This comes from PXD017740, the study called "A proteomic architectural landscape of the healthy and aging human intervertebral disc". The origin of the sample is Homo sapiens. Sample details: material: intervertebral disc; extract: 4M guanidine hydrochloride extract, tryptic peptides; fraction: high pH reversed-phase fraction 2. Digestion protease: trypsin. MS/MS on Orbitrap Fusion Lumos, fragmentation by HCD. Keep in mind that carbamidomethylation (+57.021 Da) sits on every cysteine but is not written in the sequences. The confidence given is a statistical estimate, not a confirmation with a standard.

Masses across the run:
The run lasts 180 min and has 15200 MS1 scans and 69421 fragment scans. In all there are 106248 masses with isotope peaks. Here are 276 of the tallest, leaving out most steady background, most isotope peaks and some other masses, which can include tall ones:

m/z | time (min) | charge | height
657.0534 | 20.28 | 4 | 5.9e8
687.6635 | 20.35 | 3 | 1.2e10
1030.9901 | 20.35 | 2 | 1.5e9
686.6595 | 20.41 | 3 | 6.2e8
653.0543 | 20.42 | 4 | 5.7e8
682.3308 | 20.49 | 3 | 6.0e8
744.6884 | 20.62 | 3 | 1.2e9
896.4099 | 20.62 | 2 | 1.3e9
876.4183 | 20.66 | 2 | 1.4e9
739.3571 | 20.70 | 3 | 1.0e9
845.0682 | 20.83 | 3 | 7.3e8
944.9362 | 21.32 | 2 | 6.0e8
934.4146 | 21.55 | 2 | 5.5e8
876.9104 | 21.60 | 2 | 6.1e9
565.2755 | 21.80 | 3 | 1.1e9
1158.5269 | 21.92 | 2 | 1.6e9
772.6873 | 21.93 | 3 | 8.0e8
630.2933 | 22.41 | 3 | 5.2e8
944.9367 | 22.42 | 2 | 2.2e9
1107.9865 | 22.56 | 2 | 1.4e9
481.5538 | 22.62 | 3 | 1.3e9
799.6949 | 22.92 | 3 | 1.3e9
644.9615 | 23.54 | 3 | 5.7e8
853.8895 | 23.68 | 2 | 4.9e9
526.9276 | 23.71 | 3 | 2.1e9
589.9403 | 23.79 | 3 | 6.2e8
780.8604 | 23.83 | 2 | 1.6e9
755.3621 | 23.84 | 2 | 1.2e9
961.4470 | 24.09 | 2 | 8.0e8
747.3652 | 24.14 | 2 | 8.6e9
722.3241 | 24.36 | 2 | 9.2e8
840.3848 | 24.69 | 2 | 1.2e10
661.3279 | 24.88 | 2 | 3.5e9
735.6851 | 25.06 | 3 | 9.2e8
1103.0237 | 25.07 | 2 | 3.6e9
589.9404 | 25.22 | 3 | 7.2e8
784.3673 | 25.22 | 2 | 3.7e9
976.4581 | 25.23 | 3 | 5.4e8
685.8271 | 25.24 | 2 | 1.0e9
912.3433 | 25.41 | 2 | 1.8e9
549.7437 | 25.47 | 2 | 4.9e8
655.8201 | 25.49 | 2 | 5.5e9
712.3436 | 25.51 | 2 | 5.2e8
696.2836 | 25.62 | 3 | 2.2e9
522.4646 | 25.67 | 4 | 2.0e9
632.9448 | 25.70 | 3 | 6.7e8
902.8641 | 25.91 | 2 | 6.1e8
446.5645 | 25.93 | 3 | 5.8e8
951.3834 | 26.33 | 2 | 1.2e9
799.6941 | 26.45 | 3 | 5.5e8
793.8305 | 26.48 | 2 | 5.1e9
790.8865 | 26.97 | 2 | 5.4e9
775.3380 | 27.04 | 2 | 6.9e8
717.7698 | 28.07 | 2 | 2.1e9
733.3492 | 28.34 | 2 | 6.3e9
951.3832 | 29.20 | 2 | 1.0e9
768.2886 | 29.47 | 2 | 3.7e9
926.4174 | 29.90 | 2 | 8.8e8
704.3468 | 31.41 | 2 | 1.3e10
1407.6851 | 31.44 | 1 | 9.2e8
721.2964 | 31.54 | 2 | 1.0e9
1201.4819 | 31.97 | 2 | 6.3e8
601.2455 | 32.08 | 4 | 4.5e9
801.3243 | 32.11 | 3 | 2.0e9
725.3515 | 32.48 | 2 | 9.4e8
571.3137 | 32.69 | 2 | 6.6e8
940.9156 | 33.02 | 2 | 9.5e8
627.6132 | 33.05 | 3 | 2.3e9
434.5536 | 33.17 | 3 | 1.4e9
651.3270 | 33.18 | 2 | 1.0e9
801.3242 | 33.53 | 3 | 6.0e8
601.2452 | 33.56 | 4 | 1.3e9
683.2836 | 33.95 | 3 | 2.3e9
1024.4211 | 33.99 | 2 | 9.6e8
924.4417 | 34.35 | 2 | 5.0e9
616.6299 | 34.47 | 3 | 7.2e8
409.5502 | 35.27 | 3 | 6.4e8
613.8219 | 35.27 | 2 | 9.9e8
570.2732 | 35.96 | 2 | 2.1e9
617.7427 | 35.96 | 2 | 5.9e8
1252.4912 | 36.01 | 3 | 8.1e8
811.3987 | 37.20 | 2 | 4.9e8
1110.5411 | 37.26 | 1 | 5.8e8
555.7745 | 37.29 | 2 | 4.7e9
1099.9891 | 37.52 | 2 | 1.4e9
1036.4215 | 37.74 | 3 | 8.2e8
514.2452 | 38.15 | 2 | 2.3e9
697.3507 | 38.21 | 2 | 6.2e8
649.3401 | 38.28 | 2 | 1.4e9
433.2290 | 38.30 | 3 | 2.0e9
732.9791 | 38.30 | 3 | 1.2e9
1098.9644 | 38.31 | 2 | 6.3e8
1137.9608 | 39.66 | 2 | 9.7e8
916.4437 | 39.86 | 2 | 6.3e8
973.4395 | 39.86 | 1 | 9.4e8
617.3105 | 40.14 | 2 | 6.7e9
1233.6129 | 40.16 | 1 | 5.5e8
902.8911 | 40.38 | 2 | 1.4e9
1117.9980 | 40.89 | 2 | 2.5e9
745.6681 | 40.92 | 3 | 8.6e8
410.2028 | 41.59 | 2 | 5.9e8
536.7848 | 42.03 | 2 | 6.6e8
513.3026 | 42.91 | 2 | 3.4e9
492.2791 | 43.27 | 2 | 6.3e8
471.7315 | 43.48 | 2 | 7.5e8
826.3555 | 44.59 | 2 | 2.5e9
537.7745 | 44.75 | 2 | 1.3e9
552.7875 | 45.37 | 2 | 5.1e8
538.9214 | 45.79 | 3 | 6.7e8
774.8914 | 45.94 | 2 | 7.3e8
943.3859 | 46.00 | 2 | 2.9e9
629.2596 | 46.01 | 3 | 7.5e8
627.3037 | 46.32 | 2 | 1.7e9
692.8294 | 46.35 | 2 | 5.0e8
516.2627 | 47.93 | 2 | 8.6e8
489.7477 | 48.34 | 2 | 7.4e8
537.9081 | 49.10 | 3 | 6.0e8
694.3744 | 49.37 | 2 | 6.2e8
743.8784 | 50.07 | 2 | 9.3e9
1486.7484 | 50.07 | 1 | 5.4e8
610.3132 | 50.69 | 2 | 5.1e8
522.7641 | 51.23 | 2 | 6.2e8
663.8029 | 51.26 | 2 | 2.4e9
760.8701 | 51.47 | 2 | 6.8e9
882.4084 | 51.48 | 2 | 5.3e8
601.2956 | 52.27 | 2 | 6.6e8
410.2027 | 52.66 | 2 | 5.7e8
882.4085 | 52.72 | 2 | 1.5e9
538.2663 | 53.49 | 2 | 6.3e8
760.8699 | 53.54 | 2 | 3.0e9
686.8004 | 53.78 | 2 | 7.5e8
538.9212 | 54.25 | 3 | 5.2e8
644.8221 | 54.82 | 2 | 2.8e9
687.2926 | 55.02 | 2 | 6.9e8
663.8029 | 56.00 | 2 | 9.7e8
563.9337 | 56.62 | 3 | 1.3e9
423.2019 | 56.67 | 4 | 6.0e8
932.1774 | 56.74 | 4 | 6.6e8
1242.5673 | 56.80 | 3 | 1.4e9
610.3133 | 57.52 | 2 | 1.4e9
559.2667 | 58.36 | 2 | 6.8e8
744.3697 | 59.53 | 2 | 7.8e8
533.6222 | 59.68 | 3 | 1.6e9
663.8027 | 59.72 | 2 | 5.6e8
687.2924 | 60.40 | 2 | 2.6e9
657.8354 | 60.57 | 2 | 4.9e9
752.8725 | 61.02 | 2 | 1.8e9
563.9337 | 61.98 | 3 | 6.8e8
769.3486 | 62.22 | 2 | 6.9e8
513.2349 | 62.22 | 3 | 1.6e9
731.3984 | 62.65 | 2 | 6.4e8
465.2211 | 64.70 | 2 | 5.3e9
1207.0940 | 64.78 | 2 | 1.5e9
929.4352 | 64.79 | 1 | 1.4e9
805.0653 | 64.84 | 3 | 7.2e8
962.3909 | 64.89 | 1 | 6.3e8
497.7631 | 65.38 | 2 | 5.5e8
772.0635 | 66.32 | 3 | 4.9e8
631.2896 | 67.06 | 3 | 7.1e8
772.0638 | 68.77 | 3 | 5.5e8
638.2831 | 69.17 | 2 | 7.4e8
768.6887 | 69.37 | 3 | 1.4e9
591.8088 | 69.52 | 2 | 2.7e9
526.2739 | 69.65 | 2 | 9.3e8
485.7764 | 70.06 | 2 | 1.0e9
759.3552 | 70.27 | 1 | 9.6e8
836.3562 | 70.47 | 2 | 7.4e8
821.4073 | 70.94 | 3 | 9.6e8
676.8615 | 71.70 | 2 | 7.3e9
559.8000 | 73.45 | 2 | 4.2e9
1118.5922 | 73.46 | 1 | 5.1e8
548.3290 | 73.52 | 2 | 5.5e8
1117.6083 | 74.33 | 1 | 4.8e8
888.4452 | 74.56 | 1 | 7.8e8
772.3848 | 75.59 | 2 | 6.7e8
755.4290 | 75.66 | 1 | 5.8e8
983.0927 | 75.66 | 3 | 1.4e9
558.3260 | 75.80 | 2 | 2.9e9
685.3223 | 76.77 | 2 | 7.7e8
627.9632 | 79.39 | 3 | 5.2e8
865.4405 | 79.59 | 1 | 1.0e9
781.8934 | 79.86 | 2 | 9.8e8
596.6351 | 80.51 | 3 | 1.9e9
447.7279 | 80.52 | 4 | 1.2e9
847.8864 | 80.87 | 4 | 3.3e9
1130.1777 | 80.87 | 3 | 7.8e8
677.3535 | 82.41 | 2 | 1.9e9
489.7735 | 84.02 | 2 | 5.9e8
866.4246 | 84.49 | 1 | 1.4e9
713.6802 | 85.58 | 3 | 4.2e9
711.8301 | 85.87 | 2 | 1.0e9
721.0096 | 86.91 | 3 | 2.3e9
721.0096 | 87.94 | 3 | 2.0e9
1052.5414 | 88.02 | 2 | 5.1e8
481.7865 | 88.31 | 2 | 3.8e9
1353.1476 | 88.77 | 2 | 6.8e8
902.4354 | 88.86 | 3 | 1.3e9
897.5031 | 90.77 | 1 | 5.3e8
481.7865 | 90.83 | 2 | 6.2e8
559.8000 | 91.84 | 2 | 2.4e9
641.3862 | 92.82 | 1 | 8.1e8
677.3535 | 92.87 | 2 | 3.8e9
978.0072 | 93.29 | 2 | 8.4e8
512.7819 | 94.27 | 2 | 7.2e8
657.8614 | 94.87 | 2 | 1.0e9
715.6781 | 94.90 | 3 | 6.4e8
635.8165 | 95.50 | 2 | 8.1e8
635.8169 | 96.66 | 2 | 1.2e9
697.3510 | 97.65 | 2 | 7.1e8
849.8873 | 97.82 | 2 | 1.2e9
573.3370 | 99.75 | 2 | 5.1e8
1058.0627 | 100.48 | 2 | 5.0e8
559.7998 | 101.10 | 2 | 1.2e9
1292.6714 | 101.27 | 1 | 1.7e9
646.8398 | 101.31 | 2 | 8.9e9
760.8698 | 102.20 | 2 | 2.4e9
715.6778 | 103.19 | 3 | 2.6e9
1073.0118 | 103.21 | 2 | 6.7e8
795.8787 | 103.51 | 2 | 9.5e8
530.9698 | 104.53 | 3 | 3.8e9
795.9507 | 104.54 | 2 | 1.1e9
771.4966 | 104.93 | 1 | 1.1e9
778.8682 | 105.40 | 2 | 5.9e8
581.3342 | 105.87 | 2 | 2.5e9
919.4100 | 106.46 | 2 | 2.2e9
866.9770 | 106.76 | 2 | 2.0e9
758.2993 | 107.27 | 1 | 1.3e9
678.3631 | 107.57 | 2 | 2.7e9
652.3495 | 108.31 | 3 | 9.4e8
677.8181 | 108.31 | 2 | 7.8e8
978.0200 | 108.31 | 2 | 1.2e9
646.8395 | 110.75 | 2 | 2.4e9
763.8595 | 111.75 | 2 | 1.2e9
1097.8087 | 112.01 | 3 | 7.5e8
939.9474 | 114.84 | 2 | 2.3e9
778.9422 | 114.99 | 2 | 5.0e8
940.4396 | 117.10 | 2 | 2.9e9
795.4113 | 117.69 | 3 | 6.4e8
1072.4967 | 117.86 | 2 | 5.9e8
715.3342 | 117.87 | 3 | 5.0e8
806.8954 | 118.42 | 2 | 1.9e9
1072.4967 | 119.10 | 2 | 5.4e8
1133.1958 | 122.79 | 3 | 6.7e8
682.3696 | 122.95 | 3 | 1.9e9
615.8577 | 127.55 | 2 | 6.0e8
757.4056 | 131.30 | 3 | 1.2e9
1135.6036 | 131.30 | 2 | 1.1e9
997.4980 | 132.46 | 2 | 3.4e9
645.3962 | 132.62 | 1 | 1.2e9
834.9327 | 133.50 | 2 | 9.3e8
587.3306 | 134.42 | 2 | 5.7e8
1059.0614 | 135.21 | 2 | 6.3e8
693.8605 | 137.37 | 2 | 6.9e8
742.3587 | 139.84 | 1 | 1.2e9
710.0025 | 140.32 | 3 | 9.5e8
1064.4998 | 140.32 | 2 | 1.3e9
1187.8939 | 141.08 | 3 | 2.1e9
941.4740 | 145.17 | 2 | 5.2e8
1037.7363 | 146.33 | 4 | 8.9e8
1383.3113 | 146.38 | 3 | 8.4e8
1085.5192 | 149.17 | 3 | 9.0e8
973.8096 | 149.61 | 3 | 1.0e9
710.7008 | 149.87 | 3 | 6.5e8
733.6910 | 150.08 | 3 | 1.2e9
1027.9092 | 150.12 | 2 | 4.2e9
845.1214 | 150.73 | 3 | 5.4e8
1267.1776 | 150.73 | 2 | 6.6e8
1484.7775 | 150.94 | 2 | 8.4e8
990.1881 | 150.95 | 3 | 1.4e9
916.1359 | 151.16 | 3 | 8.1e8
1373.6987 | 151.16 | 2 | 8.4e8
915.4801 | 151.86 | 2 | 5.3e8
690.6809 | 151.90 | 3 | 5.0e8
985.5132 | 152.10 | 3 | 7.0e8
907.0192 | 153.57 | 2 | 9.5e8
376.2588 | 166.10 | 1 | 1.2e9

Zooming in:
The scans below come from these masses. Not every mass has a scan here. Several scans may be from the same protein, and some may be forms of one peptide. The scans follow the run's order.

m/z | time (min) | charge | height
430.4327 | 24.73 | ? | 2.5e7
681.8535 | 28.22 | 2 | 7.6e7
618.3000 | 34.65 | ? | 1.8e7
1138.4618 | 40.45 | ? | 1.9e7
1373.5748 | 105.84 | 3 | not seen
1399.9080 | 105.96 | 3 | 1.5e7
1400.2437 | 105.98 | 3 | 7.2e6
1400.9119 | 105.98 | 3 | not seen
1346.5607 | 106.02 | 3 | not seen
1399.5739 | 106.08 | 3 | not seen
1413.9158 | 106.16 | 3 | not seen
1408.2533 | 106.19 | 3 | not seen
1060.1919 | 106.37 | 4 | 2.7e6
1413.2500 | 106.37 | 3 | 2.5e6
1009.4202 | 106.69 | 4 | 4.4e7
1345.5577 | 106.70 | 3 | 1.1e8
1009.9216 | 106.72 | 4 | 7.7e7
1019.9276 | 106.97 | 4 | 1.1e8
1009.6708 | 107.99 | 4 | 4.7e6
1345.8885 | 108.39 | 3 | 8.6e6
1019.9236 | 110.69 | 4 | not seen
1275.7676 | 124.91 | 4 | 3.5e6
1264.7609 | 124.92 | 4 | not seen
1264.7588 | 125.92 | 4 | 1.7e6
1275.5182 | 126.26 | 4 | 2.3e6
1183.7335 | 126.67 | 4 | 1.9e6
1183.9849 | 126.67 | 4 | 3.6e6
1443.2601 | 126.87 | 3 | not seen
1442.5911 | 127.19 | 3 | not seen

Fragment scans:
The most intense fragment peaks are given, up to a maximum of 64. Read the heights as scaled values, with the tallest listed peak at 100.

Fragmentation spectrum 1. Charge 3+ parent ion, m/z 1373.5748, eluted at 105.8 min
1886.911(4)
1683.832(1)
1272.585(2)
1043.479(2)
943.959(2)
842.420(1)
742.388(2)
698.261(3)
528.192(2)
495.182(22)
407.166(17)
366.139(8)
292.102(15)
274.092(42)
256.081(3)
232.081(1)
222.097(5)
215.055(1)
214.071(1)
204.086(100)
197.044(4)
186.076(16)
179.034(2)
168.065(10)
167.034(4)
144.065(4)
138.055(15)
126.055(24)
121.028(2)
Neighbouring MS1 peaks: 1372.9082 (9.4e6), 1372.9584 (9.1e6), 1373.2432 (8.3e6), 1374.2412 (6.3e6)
Suggested sequence: LANLTQGEDQYYLR, glycosylated (about 2434 Da of glycan, composition uncertain), taking the precursor as the M+1 isotope peak (confidence 0.90)
Source protein: Clusterin (CLU, P10909)
Fragment assignments: 204.086 [HexNAc], 274.092 [NeuAc-H2O], 186.076 [HexNAc-H2O], 292.102 [NeuAc], 138.055 [HexNAc fragment], 168.065 [HexNAc-2H2O], 366.139 [HexHexNAc], 1886.911 [Y1+], 144.065 [HexNAc fragment], 528.192 [Hex2HexNAc], 943.959 [Y1++], 1043.479 [y8+], 1272.585 [y10+], 742.388 [y5+], 1683.832 [Y0+], 842.420 [Y0++]

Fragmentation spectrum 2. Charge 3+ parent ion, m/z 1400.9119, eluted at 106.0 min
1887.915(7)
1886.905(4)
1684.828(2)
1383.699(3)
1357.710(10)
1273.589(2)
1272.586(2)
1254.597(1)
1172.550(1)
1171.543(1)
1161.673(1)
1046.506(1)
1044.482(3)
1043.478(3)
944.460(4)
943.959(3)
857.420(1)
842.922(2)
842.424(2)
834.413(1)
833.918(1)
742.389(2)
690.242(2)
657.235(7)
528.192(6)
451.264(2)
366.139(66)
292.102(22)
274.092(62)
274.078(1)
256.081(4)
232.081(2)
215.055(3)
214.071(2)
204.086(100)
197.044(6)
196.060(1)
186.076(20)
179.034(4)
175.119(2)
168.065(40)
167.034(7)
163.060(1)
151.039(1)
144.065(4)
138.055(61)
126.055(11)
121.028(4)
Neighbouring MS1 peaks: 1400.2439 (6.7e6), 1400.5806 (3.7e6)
Suggested sequence: LANLTQGEDQYYLR with an N-glycan of about 2515 Da, composition not settled, taking the precursor as the M+2 isotope peak (confidence 0.90)
Source protein: Clusterin (CLU, P10909)
Fragment assignments: 204.086 [HexNAc], 366.139 [HexHexNAc], 138.055 [HexNAc fragment], 168.065 [HexNAc-2H2O], 186.076 [HexNAc-H2O], 1887.915 [Y1+ M+1], 528.192 [Hex2HexNAc], 944.460 [Y1++ M+1], 144.065 [HexNAc fragment], 1886.905 [Y1+], 1044.482 [y8+ M+1], 943.959 [Y1++], 1043.478 [y8+], 1273.589 [y10+ M+1], 1272.586 [y10+], 842.922 [Y0++ M+1], 842.424 [Y0++], 175.119 [y1+], 451.264 [y3+], 742.389 [y5+], 857.420 [y6+], 1172.550 [y9+ M+1], 1171.543 [y9+]

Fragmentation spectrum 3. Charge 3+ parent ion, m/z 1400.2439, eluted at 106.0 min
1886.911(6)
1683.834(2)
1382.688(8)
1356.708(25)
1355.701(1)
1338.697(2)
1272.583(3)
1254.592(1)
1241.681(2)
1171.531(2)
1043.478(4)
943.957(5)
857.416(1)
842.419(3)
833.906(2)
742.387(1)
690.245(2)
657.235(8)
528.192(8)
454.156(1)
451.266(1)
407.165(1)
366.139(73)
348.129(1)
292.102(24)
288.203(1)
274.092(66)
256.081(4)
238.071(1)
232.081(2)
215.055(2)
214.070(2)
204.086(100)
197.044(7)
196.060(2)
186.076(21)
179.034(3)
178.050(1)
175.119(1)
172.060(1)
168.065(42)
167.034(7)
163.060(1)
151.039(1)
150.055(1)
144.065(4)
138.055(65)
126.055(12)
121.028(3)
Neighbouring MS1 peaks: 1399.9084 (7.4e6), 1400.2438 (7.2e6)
Suggested sequence: LANLTQGEDQYYLR with an N-glycan of about 2515 Da, composition not settled (confidence 0.90)
Source protein: Clusterin (CLU, P10909)
Fragment assignments: 204.086 [HexNAc], 366.139 [HexHexNAc], 138.055 [HexNAc fragment], 168.065 [HexNAc-2H2O], 186.076 [HexNAc-H2O], 528.192 [Hex2HexNAc], 1886.911 [Y1+], 943.957 [Y1++], 144.065 [HexNAc fragment], 1043.478 [y8+], 842.419 [Y0++], 1272.583 [y10+], 1683.834 [Y0+], 1171.531 [y9+], 742.387 [y5+], 175.119 [y1+], 857.416 [y6+], 451.266 [y3+], 288.203 [y2+]

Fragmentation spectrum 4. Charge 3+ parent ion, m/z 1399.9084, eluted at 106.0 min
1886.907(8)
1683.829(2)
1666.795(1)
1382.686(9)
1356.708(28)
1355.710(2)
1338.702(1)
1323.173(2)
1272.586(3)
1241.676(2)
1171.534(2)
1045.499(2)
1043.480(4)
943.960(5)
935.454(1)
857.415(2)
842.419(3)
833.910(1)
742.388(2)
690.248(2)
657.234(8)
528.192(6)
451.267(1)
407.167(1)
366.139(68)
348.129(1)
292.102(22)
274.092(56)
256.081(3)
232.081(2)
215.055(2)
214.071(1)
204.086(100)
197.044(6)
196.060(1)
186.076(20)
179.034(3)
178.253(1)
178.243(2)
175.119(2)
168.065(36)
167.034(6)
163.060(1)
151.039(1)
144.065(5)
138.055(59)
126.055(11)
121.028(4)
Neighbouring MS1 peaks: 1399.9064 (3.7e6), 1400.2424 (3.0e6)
Suggested sequence: LANLTQGEDQYYLR carrying about 2514 Da of N-glycan of unsettled composition (confidence 0.90)
Source protein: Clusterin (CLU, P10909)
Fragment assignments: 204.086 [HexNAc], 366.139 [HexHexNAc], 138.055 [HexNAc fragment], 274.092 [NeuAc-H2O], 168.065 [HexNAc-2H2O], 292.102 [NeuAc], 186.076 [HexNAc-H2O], 657.234 [HexHexNAcNeuAc], 1886.907 [Y1+], 528.192 [Hex2HexNAc], 943.960 [Y1++], 144.065 [HexNAc fragment], 1043.480 [y8+], 1272.586 [y10+], 842.419 [Y0++], 1171.534 [y9+], 1045.499 [Y2++], 742.388 [y5+], 175.119 [y1+], 1683.829 [Y0+], 857.415 [y6+], 451.267 [y3+]

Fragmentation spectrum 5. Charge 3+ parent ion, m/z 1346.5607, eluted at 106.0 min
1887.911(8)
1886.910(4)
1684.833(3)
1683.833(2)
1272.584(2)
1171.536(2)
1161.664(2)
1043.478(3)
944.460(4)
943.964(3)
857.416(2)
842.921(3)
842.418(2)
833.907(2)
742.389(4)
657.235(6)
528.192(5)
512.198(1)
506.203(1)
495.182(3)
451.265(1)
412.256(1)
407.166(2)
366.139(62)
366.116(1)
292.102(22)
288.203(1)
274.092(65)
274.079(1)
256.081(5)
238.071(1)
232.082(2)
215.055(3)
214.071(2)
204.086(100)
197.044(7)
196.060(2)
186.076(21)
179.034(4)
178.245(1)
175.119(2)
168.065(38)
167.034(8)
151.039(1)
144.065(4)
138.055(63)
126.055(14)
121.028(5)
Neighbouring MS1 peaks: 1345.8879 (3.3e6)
Suggested sequence: LANLTQGEDQYYLR carrying about 2353 Da of N-glycan of unsettled composition, taking the precursor as the M+1 isotope peak (confidence 0.90)
Source protein: Clusterin (CLU, P10909)
Fragment assignments: 204.086 [HexNAc], 138.055 [HexNAc fragment], 366.139 [HexHexNAc], 168.065 [HexNAc-2H2O], 186.076 [HexNAc-H2O], 1887.911 [Y1+ M+1], 528.192 [Hex2HexNAc], 144.065 [HexNAc fragment], 1886.910 [Y1+], 944.460 [Y1++ M+1], 742.389 [y5+], 1043.478 [y8+], 842.921 [Y0++ M+1], 1684.833 [Y0+ M+1], 943.964 [Y1++], 1272.584 [y10+], 857.416 [y6+], 1683.833 [Y0+], 1171.536 [y9+], 175.119 [y1+], 842.418 [Y0++], 451.265 [y3+], 288.203 [y2+], 412.256 [b4+]

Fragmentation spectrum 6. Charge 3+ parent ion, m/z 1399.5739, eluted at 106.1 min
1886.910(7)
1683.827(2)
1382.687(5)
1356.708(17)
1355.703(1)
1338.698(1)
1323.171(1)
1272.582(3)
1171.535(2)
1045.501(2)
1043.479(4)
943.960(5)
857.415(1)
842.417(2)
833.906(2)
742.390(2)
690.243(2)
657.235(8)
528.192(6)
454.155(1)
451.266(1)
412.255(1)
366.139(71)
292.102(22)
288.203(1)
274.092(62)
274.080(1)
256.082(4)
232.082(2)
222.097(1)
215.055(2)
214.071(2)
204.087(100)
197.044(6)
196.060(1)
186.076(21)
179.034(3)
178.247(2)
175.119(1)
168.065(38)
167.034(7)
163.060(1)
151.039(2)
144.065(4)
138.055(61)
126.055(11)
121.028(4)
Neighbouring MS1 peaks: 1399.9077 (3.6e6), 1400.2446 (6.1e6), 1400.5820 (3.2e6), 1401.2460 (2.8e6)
Suggested sequence: LANLTQGEDQYYLR carrying about 2513 Da of N-glycan of unsettled composition (confidence 0.90)
Source protein: Clusterin (CLU, P10909)
Fragment assignments: 204.087 [HexNAc], 366.139 [HexHexNAc], 274.092 [NeuAc-H2O], 138.055 [HexNAc fragment], 168.065 [HexNAc-2H2O], 292.102 [NeuAc], 186.076 [HexNAc-H2O], 657.235 [HexHexNAcNeuAc], 1886.910 [Y1+], 528.192 [Hex2HexNAc], 943.960 [Y1++], 1043.479 [y8+], 144.065 [HexNAc fragment], 1272.582 [y10+], 842.417 [Y0++], 742.390 [y5+], 1045.501 [Y2++], 1683.827 [Y0+], 1171.535 [y9+], 857.415 [y6+], 451.266 [y3+], 175.119 [y1+], 412.255 [b4+], 288.203 [y2+]

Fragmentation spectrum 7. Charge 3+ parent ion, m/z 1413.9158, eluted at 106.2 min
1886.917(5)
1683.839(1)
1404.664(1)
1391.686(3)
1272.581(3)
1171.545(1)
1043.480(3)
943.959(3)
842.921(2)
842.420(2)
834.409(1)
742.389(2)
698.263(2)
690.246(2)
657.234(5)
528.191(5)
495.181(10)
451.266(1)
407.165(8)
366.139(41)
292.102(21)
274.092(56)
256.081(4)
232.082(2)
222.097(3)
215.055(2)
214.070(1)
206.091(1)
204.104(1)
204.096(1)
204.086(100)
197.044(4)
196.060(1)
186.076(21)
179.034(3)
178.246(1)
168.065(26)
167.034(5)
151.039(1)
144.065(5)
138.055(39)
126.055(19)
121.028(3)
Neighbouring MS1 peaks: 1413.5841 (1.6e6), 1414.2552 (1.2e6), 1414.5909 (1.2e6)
Suggested sequence: LANLTQGEDQYYLR with an N-glycan of about 2556 Da, composition not settled (confidence 0.90)
Source protein: Clusterin (CLU, P10909)
Fragment assignments: 204.086 [HexNAc], 366.139 [HexHexNAc], 138.055 [HexNAc fragment], 168.065 [HexNAc-2H2O], 186.076 [HexNAc-H2O], 144.065 [HexNAc fragment], 1886.917 [Y1+], 528.191 [Hex2HexNAc], 943.959 [Y1++], 1043.480 [y8+], 1272.581 [y10+], 842.921 [Y0++ M+1], 742.389 [y5+], 842.420 [Y0++], 1171.545 [y9+], 1683.839 [Y0+], 451.266 [y3+]

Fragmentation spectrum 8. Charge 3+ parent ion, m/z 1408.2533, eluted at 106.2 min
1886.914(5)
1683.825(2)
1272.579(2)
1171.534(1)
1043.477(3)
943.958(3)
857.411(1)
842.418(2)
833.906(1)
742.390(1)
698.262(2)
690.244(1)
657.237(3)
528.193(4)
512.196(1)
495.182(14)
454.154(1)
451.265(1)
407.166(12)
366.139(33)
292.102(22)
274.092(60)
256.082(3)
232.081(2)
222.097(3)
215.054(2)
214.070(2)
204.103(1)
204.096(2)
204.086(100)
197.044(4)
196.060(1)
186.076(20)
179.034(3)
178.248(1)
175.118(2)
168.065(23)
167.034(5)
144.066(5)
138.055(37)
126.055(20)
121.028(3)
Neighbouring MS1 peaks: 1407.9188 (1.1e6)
Suggested sequence: LANLTQGEDQYYLR, glycosylated (about 2538 Da of glycan, composition uncertain), taking the precursor as the M+1 isotope peak (confidence 0.90)
Source protein: Clusterin (CLU, P10909)
Fragment assignments: 204.086 [HexNAc], 274.092 [NeuAc-H2O], 138.055 [HexNAc fragment], 366.139 [HexHexNAc], 168.065 [HexNAc-2H2O], 292.102 [NeuAc], 186.076 [HexNAc-H2O], 144.066 [HexNAc fragment], 1886.914 [Y1+], 528.193 [Hex2HexNAc], 943.958 [Y1++], 657.237 [HexHexNAcNeuAc], 1043.477 [y8+], 842.418 [Y0++], 1272.579 [y10+], 1683.825 [Y0+], 175.118 [y1+], 512.196 [HexHexNAcFuc], 857.411 [y6+], 742.390 [y5+], 451.265 [y3+], 1171.534 [y9+]

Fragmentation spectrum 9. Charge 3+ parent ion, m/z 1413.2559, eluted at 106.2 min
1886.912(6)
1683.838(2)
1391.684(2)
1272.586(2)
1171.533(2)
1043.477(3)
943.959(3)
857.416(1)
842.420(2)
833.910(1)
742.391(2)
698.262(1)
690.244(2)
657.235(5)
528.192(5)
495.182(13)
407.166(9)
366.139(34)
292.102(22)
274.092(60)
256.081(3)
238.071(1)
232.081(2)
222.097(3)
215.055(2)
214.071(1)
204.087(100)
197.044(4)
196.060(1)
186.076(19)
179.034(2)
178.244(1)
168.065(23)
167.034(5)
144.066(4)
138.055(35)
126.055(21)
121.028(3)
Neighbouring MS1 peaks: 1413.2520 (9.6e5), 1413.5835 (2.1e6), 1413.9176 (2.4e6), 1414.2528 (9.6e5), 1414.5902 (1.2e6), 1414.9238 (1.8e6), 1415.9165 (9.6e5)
Suggested sequence: LANLTQGEDQYYLR with an N-glycan of about 2554 Da, composition not settled (confidence 0.90)
Source protein: Clusterin (CLU, P10909)
Fragment assignments: 204.087 [HexNAc], 274.092 [NeuAc-H2O], 138.055 [HexNAc fragment], 366.139 [HexHexNAc], 168.065 [HexNAc-2H2O], 292.102 [NeuAc], 186.076 [HexNAc-H2O], 1886.912 [Y1+], 657.235 [HexHexNAcNeuAc], 528.192 [Hex2HexNAc], 144.066 [HexNAc fragment], 943.959 [Y1++], 1043.477 [y8+], 1272.586 [y10+], 842.420 [Y0++], 1683.838 [Y0+], 742.391 [y5+], 1171.533 [y9+], 857.416 [y6+]

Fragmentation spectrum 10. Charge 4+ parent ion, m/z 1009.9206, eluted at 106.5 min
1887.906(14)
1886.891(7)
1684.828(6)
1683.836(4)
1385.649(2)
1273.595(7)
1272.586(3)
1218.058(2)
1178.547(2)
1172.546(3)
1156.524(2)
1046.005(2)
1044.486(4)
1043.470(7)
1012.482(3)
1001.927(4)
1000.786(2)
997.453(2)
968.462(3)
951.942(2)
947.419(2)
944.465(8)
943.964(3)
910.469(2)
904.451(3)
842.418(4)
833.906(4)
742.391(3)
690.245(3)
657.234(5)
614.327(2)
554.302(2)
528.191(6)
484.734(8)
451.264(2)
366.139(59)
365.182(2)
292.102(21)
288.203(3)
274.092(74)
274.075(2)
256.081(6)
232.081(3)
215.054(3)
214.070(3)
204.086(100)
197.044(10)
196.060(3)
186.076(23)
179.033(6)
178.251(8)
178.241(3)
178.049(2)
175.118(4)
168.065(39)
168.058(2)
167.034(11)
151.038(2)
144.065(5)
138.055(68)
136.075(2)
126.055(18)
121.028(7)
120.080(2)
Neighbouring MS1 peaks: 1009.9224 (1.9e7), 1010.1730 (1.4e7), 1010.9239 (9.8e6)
Suggested sequence: LANLTQGEDQYYLR, glycosylated (about 2353 Da of glycan, composition uncertain) (confidence 0.90)
Source protein: Clusterin (CLU, P10909)
Fragment assignments: 204.086 [HexNAc], 138.055 [HexNAc fragment], 366.139 [HexHexNAc], 168.065 [HexNAc-2H2O], 186.076 [HexNAc-H2O], 1887.906 [Y1+ M+1], 484.734 [y7-H2O++], 1043.470 [y8+], 1886.891 [Y1+], 528.191 [Hex2HexNAc], 1684.828 [Y0+ M+1], 144.065 [HexNAc fragment], 175.118 [y1+], 1683.836 [Y0+], 842.418 [Y0++], 943.964 [Y1++], 1272.586 [y10+], 968.462 [y7-H2O+], 288.203 [y2+], 742.391 [y5+], 1385.649 [y11+], 451.264 [y3+], 614.327 [y4+], 136.075 [immonium Y]

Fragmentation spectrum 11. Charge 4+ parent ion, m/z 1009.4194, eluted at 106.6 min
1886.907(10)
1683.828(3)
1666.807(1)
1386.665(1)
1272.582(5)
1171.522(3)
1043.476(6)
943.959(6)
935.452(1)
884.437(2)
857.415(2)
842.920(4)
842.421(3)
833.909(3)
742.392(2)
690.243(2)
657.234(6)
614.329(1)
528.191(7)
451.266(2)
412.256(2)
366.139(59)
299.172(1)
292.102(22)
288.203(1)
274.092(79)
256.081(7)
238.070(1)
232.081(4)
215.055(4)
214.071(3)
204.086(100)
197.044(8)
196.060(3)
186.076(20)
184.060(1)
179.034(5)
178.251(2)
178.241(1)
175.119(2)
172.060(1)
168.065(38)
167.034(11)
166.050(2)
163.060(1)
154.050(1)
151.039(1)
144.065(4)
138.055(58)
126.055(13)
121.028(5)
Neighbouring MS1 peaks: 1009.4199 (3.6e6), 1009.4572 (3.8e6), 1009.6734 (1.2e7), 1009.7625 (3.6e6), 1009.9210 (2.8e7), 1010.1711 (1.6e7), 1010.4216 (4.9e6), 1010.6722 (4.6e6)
Suggested sequence: LANLTQGEDQYYLR, glycosylated (about 2351 Da of glycan, composition uncertain) (confidence 0.90)
Source protein: Clusterin (CLU, P10909)
Fragment assignments: 204.086 [HexNAc], 366.139 [HexHexNAc], 138.055 [HexNAc fragment], 168.065 [HexNAc-2H2O], 186.076 [HexNAc-H2O], 1886.907 [Y1+], 528.191 [Hex2HexNAc], 943.959 [Y1++], 1043.476 [y8+], 1272.582 [y10+], 842.920 [Y0++ M+1], 144.065 [HexNAc fragment], 842.421 [Y0++], 1683.828 [Y0+], 175.119 [y1+], 412.256 [b4+], 857.415 [y6+], 742.392 [y5+], 451.266 [y3+], 614.329 [y4+], 288.203 [y2+], 299.172 [b3+]

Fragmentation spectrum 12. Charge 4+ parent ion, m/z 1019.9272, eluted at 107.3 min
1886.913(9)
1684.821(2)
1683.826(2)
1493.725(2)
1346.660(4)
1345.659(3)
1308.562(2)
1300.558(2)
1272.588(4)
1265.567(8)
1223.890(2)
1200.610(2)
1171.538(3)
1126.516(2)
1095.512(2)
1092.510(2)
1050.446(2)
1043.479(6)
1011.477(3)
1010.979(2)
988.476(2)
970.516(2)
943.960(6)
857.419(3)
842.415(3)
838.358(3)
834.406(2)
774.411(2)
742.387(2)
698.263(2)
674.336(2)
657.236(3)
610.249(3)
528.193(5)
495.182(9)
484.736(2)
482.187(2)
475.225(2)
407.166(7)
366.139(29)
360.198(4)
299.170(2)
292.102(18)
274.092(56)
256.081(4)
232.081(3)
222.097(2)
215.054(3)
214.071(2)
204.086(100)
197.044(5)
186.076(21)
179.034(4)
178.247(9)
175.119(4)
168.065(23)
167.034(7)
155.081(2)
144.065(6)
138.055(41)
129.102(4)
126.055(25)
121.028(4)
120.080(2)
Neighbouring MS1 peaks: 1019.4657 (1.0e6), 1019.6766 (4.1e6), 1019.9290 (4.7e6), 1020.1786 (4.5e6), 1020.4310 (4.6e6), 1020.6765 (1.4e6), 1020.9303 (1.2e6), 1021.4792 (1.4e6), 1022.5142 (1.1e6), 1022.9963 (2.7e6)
Suggested sequence: LANLTQGEDQYYLR, glycosylated (about 2393 Da of glycan, composition uncertain) (confidence 0.90)
Source protein: Clusterin (CLU, P10909)
Fragment assignments: 204.086 [HexNAc], 274.092 [NeuAc-H2O], 138.055 [HexNAc fragment], 366.139 [HexHexNAc], 168.065 [HexNAc-2H2O], 186.076 [HexNAc-H2O], 292.102 [NeuAc], 1886.913 [Y1+], 943.960 [Y1++], 144.065 [HexNAc fragment], 1043.479 [y8+], 528.193 [Hex2HexNAc], 175.119 [y1+], 1272.588 [y10+], 857.419 [y6+], 842.415 [Y0++], 657.236 [HexHexNAcNeuAc], 1171.538 [y9+], 1684.821 [Y0+ M+1], 742.387 [y5+], 1126.516 [Y3++], 299.170 [b3+], 1683.826 [Y0+]

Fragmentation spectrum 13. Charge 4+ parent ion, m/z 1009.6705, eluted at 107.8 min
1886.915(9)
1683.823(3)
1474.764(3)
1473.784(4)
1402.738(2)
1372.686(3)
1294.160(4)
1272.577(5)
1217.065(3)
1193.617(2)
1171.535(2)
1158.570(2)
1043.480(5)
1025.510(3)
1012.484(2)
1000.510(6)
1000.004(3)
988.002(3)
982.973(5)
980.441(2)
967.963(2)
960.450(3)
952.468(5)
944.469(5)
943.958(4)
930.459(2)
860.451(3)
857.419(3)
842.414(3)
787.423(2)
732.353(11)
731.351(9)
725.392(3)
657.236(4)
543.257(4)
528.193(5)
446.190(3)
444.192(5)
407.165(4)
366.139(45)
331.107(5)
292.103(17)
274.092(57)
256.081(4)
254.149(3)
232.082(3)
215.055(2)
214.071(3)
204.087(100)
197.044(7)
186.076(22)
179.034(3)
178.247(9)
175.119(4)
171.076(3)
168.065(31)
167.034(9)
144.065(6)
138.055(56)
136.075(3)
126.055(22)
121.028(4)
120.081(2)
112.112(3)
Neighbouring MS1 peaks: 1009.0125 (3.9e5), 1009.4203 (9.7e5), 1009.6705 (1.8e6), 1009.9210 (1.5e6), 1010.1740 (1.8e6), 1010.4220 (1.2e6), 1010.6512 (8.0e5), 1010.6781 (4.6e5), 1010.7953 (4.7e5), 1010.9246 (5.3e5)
Suggested sequence: LANLTQGEDQYYLR with an N-glycan of about 2352 Da, composition not settled (confidence 0.90)
Source protein: Clusterin (CLU, P10909)
Fragment assignments: 204.087 [HexNAc], 274.092 [NeuAc-H2O], 138.055 [HexNAc fragment], 366.139 [HexHexNAc], 168.065 [HexNAc-2H2O], 186.076 [HexNAc-H2O], 292.103 [NeuAc], 1886.915 [Y1+], 144.065 [HexNAc fragment], 528.193 [Hex2HexNAc], 1272.577 [y10+], 1043.480 [y8+], 657.236 [HexHexNAcNeuAc], 175.119 [y1+], 943.958 [Y1++], 842.414 [Y0++], 136.075 [immonium Y], 857.419 [y6+], 1683.823 [Y0+], 1171.535 [y9+]

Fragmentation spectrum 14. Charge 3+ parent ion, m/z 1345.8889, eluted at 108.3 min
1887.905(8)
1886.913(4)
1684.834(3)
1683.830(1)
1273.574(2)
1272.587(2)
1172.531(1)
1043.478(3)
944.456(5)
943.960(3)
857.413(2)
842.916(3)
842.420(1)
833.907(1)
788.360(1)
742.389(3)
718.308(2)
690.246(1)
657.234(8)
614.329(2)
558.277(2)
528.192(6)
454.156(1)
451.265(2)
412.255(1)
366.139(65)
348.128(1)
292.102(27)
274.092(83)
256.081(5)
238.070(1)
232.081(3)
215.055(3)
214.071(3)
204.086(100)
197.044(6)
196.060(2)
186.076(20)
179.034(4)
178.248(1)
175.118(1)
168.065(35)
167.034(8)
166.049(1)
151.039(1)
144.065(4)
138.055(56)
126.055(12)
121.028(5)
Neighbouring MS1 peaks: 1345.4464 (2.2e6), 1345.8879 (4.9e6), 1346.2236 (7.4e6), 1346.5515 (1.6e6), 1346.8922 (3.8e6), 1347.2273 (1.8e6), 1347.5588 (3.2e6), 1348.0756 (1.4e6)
Suggested sequence: LANLTQGEDQYYLR, glycosylated (about 2352 Da of glycan, composition uncertain) (confidence 0.90)
Source protein: Clusterin (CLU, P10909)
Fragment assignments: 204.086 [HexNAc], 274.092 [NeuAc-H2O], 366.139 [HexHexNAc], 138.055 [HexNAc fragment], 168.065 [HexNAc-2H2O], 292.102 [NeuAc], 186.076 [HexNAc-H2O], 657.234 [HexHexNAcNeuAc], 1887.905 [Y1+ M+1], 528.192 [Hex2HexNAc], 944.456 [Y1++ M+1], 144.065 [HexNAc fragment], 1886.913 [Y1+], 1043.478 [y8+], 742.389 [y5+], 943.960 [Y1++], 1684.834 [Y0+ M+1], 857.413 [y6+], 614.329 [y4+], 1272.587 [y10+], 451.265 [y3+], 1683.830 [Y0+], 412.255 [b4+], 842.420 [Y0++], 175.118 [y1+]

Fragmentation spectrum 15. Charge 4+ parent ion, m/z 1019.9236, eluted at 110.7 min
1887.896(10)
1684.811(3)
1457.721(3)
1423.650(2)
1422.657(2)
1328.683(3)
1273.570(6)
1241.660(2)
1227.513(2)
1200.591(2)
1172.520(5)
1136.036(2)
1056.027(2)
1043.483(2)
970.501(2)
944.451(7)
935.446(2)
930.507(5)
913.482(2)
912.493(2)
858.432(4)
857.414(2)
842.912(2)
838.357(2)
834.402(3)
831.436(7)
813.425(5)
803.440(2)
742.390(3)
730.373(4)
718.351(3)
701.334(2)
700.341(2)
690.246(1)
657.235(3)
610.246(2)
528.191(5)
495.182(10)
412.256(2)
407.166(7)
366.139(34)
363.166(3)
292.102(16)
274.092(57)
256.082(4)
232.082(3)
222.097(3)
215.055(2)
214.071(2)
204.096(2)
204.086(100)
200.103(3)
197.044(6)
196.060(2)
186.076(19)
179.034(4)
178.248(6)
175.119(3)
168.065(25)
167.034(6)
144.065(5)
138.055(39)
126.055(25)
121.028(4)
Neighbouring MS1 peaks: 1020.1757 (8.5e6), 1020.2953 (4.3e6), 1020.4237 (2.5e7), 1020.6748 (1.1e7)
Suggested sequence: no reliable match

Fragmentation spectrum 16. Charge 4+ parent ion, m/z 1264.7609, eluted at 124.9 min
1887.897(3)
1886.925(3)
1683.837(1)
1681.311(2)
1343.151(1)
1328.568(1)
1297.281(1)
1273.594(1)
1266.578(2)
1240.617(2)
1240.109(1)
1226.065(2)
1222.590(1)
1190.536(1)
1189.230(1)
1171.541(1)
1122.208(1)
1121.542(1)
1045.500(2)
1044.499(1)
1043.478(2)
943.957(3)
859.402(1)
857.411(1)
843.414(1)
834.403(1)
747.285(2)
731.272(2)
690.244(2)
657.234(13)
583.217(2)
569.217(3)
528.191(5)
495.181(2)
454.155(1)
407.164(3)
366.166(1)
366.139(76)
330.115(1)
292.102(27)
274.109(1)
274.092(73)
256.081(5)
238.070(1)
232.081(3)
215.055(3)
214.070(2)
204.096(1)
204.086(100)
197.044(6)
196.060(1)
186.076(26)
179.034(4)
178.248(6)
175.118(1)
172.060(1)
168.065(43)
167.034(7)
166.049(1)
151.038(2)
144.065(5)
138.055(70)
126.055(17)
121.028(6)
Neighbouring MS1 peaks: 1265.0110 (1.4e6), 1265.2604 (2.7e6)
Suggested sequence: LANLTQGEDQYYLR carrying about 3372 Da of N-glycan of unsettled composition (confidence 0.90)
Source protein: Clusterin (CLU, P10909)
Fragment assignments: 204.086 [HexNAc], 366.139 [HexHexNAc], 274.092 [NeuAc-H2O], 138.055 [HexNAc fragment], 168.065 [HexNAc-2H2O], 292.102 [NeuAc], 186.076 [HexNAc-H2O], 657.234 [HexHexNAcNeuAc], 528.191 [Hex2HexNAc], 144.065 [HexNAc fragment], 943.957 [Y1++], 1886.925 [Y1+], 1045.500 [Y2++], 1043.478 [y8+], 175.118 [y1+], 857.411 [y6+], 1683.837 [Y0+], 1171.541 [y9+], 859.402 [Y5+++]

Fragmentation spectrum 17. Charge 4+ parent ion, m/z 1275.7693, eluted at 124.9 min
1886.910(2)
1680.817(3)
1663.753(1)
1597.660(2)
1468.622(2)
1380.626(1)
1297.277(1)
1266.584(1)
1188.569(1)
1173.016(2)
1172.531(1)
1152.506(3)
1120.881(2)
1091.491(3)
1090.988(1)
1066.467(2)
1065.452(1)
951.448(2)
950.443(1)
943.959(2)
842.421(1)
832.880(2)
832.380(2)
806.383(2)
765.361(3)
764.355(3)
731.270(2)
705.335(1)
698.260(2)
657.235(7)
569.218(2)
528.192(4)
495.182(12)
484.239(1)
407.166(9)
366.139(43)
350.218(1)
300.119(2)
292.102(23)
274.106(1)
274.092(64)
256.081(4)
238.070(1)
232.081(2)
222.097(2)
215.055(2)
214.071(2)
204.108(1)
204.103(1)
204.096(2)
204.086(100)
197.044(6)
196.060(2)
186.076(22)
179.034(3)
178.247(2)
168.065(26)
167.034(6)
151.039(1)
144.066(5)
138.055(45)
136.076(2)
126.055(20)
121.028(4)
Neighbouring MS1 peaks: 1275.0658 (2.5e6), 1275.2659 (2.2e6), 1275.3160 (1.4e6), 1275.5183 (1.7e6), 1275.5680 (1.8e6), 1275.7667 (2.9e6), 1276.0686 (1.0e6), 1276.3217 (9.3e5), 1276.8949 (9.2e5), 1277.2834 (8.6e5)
Suggested sequence: no peptide assigned

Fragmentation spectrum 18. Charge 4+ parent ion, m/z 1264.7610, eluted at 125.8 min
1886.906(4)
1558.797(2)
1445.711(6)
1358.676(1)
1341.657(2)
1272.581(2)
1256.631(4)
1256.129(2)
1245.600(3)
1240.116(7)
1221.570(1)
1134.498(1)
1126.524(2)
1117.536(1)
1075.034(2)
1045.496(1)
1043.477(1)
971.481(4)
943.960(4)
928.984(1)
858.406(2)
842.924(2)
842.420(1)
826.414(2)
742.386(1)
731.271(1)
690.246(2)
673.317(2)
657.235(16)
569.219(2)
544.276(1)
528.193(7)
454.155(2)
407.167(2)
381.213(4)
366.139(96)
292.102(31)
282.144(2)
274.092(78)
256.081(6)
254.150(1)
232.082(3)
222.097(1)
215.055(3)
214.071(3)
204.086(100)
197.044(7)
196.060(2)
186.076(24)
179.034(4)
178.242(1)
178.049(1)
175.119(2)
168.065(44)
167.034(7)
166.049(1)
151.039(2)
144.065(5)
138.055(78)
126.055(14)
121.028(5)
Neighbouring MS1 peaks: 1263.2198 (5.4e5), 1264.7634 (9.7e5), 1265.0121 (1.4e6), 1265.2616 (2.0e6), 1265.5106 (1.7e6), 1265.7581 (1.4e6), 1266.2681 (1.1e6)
Suggested sequence: LANLTQGEDQYYLR carrying about 3372 Da of N-glycan of unsettled composition (confidence 0.90)
Source protein: Clusterin (CLU, P10909)
Fragment assignments: 204.086 [HexNAc], 366.139 [HexHexNAc], 138.055 [HexNAc fragment], 274.092 [NeuAc-H2O], 168.065 [HexNAc-2H2O], 292.102 [NeuAc], 186.076 [HexNAc-H2O], 657.235 [HexHexNAcNeuAc], 528.193 [Hex2HexNAc], 144.065 [HexNAc fragment], 1886.906 [Y1+], 943.960 [Y1++], 282.144 [b3-NH3+], 175.119 [y1+], 1272.581 [y10+], 842.924 [Y0++ M+1], 1126.524 [Y3++], 1043.477 [y8+], 842.420 [Y0++], 1045.496 [Y2++], 742.386 [y5+]

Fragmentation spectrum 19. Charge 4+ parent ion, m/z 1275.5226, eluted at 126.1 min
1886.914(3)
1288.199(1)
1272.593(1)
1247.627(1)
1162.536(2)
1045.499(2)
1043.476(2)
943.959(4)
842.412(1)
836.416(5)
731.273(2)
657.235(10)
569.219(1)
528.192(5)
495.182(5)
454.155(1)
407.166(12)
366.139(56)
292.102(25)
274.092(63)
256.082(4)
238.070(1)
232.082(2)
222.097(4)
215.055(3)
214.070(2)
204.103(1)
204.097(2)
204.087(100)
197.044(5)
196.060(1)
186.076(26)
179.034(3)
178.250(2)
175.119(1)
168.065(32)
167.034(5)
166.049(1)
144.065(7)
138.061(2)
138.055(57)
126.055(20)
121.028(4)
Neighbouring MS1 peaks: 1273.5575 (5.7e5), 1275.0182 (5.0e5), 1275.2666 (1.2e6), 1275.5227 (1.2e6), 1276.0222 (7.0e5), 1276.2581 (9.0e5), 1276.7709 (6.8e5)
Suggested sequence: LANLTQGEDQYYLR, glycosylated (about 3414 Da of glycan, composition uncertain), taking the precursor as the M+1 isotope peak (confidence 0.90)
Source protein: Clusterin (CLU, P10909)
Fragment assignments: 204.087 [HexNAc], 274.092 [NeuAc-H2O], 138.055 [HexNAc fragment], 366.139 [HexHexNAc], 168.065 [HexNAc-2H2O], 186.076 [HexNAc-H2O], 292.102 [NeuAc], 657.235 [HexHexNAcNeuAc], 144.065 [HexNAc fragment], 528.192 [Hex2HexNAc], 943.959 [Y1++], 1886.914 [Y1+], 1045.499 [Y2++], 1043.476 [y8+], 175.119 [y1+], 1272.593 [y10+], 842.412 [Y0++]

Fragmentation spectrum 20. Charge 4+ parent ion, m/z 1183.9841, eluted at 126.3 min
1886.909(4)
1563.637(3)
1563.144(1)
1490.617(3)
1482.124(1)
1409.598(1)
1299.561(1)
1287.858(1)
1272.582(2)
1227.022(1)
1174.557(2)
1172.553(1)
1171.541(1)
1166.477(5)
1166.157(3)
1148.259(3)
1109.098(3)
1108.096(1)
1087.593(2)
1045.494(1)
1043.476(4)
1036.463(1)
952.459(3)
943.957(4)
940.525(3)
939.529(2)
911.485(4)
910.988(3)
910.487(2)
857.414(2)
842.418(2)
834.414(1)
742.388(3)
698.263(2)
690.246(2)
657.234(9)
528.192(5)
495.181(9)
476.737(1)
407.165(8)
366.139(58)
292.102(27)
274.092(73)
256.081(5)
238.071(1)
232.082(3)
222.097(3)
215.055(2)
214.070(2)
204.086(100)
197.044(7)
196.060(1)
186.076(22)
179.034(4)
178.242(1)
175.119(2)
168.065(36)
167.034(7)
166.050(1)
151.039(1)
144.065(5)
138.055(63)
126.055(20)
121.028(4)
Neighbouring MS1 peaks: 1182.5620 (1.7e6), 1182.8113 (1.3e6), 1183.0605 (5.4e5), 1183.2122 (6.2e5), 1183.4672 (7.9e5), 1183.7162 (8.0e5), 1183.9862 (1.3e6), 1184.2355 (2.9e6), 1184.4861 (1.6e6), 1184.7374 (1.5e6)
Suggested sequence: LANLTQGEDQYYLR carrying about 3049 Da of N-glycan of unsettled composition (confidence 0.90)
Source protein: Clusterin (CLU, P10909)
Fragment assignments: 204.086 [HexNAc], 274.092 [NeuAc-H2O], 138.055 [HexNAc fragment], 366.139 [HexHexNAc], 168.065 [HexNAc-2H2O], 292.102 [NeuAc], 186.076 [HexNAc-H2O], 657.234 [HexHexNAcNeuAc], 144.065 [HexNAc fragment], 528.192 [Hex2HexNAc], 1886.909 [Y1+], 943.957 [Y1++], 1043.476 [y8+], 742.388 [y5+], 857.414 [y6+], 842.418 [Y0++], 1272.582 [y10+], 175.119 [y1+], 1045.494 [Y2++], 1172.553 [y9+ M+1], 1171.541 [y9+]

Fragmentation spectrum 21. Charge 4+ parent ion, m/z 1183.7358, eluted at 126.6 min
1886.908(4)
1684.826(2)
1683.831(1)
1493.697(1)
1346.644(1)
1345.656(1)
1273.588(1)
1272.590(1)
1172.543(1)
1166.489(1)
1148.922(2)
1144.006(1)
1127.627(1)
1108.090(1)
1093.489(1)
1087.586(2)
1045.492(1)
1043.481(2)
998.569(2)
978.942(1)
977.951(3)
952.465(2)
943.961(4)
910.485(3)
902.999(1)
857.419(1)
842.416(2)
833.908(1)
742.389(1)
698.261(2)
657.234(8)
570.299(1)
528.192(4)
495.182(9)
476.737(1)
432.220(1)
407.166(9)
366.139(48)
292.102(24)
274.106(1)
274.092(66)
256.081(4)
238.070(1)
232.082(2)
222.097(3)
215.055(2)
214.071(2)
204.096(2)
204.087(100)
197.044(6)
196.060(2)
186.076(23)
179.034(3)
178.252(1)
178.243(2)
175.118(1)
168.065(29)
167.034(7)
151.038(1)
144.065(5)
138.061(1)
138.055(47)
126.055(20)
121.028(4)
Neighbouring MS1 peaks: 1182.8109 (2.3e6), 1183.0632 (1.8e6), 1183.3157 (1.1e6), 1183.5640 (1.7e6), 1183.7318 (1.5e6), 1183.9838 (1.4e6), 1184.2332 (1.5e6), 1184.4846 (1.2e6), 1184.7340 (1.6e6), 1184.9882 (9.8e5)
Suggested sequence: LANLTQGEDQYYLR plus an N-glycan near 3048 Da; its composition is open (confidence 0.90)
Source protein: Clusterin (CLU, P10909)
Fragment assignments: 204.087 [HexNAc], 274.092 [NeuAc-H2O], 366.139 [HexHexNAc], 138.055 [HexNAc fragment], 168.065 [HexNAc-2H2O], 292.102 [NeuAc], 186.076 [HexNAc-H2O], 657.234 [HexHexNAcNeuAc], 144.065 [HexNAc fragment], 1886.908 [Y1+], 943.961 [Y1++], 528.192 [Hex2HexNAc], 842.416 [Y0++], 1684.826 [Y0+ M+1], 1043.481 [y8+], 742.389 [y5+], 857.419 [y6+], 1273.588 [y10+ M+1], 175.118 [y1+], 1272.590 [y10+], 1683.831 [Y0+], 1045.492 [Y2++]

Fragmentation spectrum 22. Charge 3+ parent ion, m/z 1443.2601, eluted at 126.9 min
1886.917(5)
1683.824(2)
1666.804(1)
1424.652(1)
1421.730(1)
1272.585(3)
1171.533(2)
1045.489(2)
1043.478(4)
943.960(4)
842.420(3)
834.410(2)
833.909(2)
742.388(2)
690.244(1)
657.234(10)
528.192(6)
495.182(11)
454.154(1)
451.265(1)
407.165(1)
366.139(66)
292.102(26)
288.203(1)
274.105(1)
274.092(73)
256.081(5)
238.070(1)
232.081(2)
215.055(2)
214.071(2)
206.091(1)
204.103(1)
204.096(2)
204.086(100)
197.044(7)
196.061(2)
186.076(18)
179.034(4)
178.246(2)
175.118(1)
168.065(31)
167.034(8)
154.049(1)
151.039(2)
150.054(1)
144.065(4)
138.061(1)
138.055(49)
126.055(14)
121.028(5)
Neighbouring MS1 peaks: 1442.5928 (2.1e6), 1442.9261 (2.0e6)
Suggested sequence: LAN(+2643.94)LTQGEDQYYLR (confidence 0.90)
Source protein: Clusterin (CLU, P10909)
Fragment assignments: 204.086 [HexNAc], 274.092 [NeuAc-H2O], 366.139 [HexHexNAc], 138.055 [HexNAc fragment], 168.065 [HexNAc-2H2O], 292.102 [NeuAc], 186.076 [HexNAc-H2O], 657.234 [HexHexNAcNeuAc], 528.192 [Hex2HexNAc], 1886.917 [Y1+], 943.960 [Y1++], 1043.478 [y8+], 144.065 [HexNAc fragment], 1272.585 [y10+], 842.420 [Y0++], 742.388 [y5+], 1171.533 [y9+], 1683.824 [Y0+], 1045.489 [Y2++], 451.265 [y3+], 288.203 [y2+], 175.118 [y1+]

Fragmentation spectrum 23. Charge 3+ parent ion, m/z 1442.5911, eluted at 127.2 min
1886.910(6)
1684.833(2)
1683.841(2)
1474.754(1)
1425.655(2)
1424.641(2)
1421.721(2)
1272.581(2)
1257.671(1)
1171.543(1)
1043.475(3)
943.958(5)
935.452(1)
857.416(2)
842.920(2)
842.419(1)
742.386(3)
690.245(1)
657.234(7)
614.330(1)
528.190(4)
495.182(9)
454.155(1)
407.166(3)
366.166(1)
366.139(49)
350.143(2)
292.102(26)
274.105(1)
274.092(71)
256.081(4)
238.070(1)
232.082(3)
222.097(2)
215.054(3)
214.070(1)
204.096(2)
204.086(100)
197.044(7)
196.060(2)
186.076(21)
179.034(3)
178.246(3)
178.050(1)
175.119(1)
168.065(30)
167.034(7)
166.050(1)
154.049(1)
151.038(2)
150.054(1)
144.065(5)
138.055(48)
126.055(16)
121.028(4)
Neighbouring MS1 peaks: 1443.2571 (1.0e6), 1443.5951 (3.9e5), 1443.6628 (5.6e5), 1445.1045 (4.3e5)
Suggested sequence: LANLTQGEDQYYLR with an N-glycan of about 2642 Da, composition not settled (confidence 0.90)
Source protein: Clusterin (CLU, P10909)
Fragment assignments: 204.086 [HexNAc], 274.092 [NeuAc-H2O], 366.139 [HexHexNAc], 138.055 [HexNAc fragment], 168.065 [HexNAc-2H2O], 292.102 [NeuAc], 186.076 [HexNAc-H2O], 657.234 [HexHexNAcNeuAc], 1886.910 [Y1+], 144.065 [HexNAc fragment], 943.958 [Y1++], 528.190 [Hex2HexNAc], 1043.475 [y8+], 742.386 [y5+], 857.416 [y6+], 1684.833 [Y0+ M+1], 842.920 [Y0++ M+1], 1272.581 [y10+], 1683.841 [Y0+], 1171.543 [y9+], 842.419 [Y0++], 175.119 [y1+], 614.330 [y4+]

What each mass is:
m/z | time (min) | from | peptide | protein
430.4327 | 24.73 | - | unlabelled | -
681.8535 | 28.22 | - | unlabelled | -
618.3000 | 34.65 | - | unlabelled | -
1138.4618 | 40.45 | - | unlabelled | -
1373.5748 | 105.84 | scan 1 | LANLTQGEDQYYLR, glycosylated (about 2434 Da of glycan, composition uncertain), taking the precursor as the M+1 isotope peak | CLU
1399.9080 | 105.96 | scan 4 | LANLTQGEDQYYLR plus an N-glycan near 2514 Da; its composition is open | CLU
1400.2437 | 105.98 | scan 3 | LANLTQGEDQYYLR, glycosylated (about 2515 Da of glycan, composition uncertain) | CLU
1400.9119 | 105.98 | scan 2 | LANLTQGEDQYYLR plus an N-glycan near 2515 Da; its composition is open, taking the precursor as the M+2 isotope peak | CLU
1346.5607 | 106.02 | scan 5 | LANLTQGEDQYYLR plus an N-glycan near 2353 Da; its composition is open, taking the precursor as the M+1 isotope peak | CLU
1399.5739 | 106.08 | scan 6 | LANLTQGEDQYYLR carrying about 2513 Da of N-glycan of unsettled composition | CLU
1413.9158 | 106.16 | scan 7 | LANLTQGEDQYYLR carrying about 2556 Da of N-glycan of unsettled composition | CLU
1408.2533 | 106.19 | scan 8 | LANLTQGEDQYYLR, glycosylated (about 2538 Da of glycan, composition uncertain), taking the precursor as the M+1 isotope peak | CLU
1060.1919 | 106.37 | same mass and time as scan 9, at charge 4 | LANLTQGEDQYYLR, glycosylated (about 2554 Da of glycan, composition uncertain) | CLU
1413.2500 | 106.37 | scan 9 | LANLTQGEDQYYLR plus an N-glycan near 2554 Da; its composition is open | CLU
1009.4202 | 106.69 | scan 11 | LANLTQGEDQYYLR carrying about 2351 Da of N-glycan of unsettled composition | CLU
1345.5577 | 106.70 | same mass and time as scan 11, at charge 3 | LANLTQGEDQYYLR plus an N-glycan near 2351 Da; its composition is open | CLU
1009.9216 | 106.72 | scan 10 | LANLTQGEDQYYLR carrying about 2353 Da of N-glycan of unsettled composition | CLU
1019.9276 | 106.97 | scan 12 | LANLTQGEDQYYLR carrying about 2393 Da of N-glycan of unsettled composition | CLU
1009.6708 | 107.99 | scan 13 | LANLTQGEDQYYLR with an N-glycan of about 2352 Da, composition not settled | CLU
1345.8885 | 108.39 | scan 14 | LANLTQGEDQYYLR with an N-glycan of about 2352 Da, composition not settled | CLU
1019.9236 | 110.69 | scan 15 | unlabelled | -
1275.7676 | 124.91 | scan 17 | unlabelled | -
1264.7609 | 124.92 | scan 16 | LANLTQGEDQYYLR with an N-glycan of about 3372 Da, composition not settled | CLU
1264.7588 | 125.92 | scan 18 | LANLTQGEDQYYLR carrying about 3372 Da of N-glycan of unsettled composition | CLU
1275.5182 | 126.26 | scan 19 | LANLTQGEDQYYLR, glycosylated (about 3414 Da of glycan, composition uncertain), taking the precursor as the M+1 isotope peak | CLU
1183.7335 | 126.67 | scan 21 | LANLTQGEDQYYLR, glycosylated (about 3048 Da of glycan, composition uncertain) | CLU
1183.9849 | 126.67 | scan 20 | LANLTQGEDQYYLR, glycosylated (about 3049 Da of glycan, composition uncertain) | CLU
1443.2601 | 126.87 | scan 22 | LAN(+2643.94)LTQGEDQYYLR | CLU
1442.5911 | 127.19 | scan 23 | LANLTQGEDQYYLR plus an N-glycan near 2642 Da; its composition is open | CLU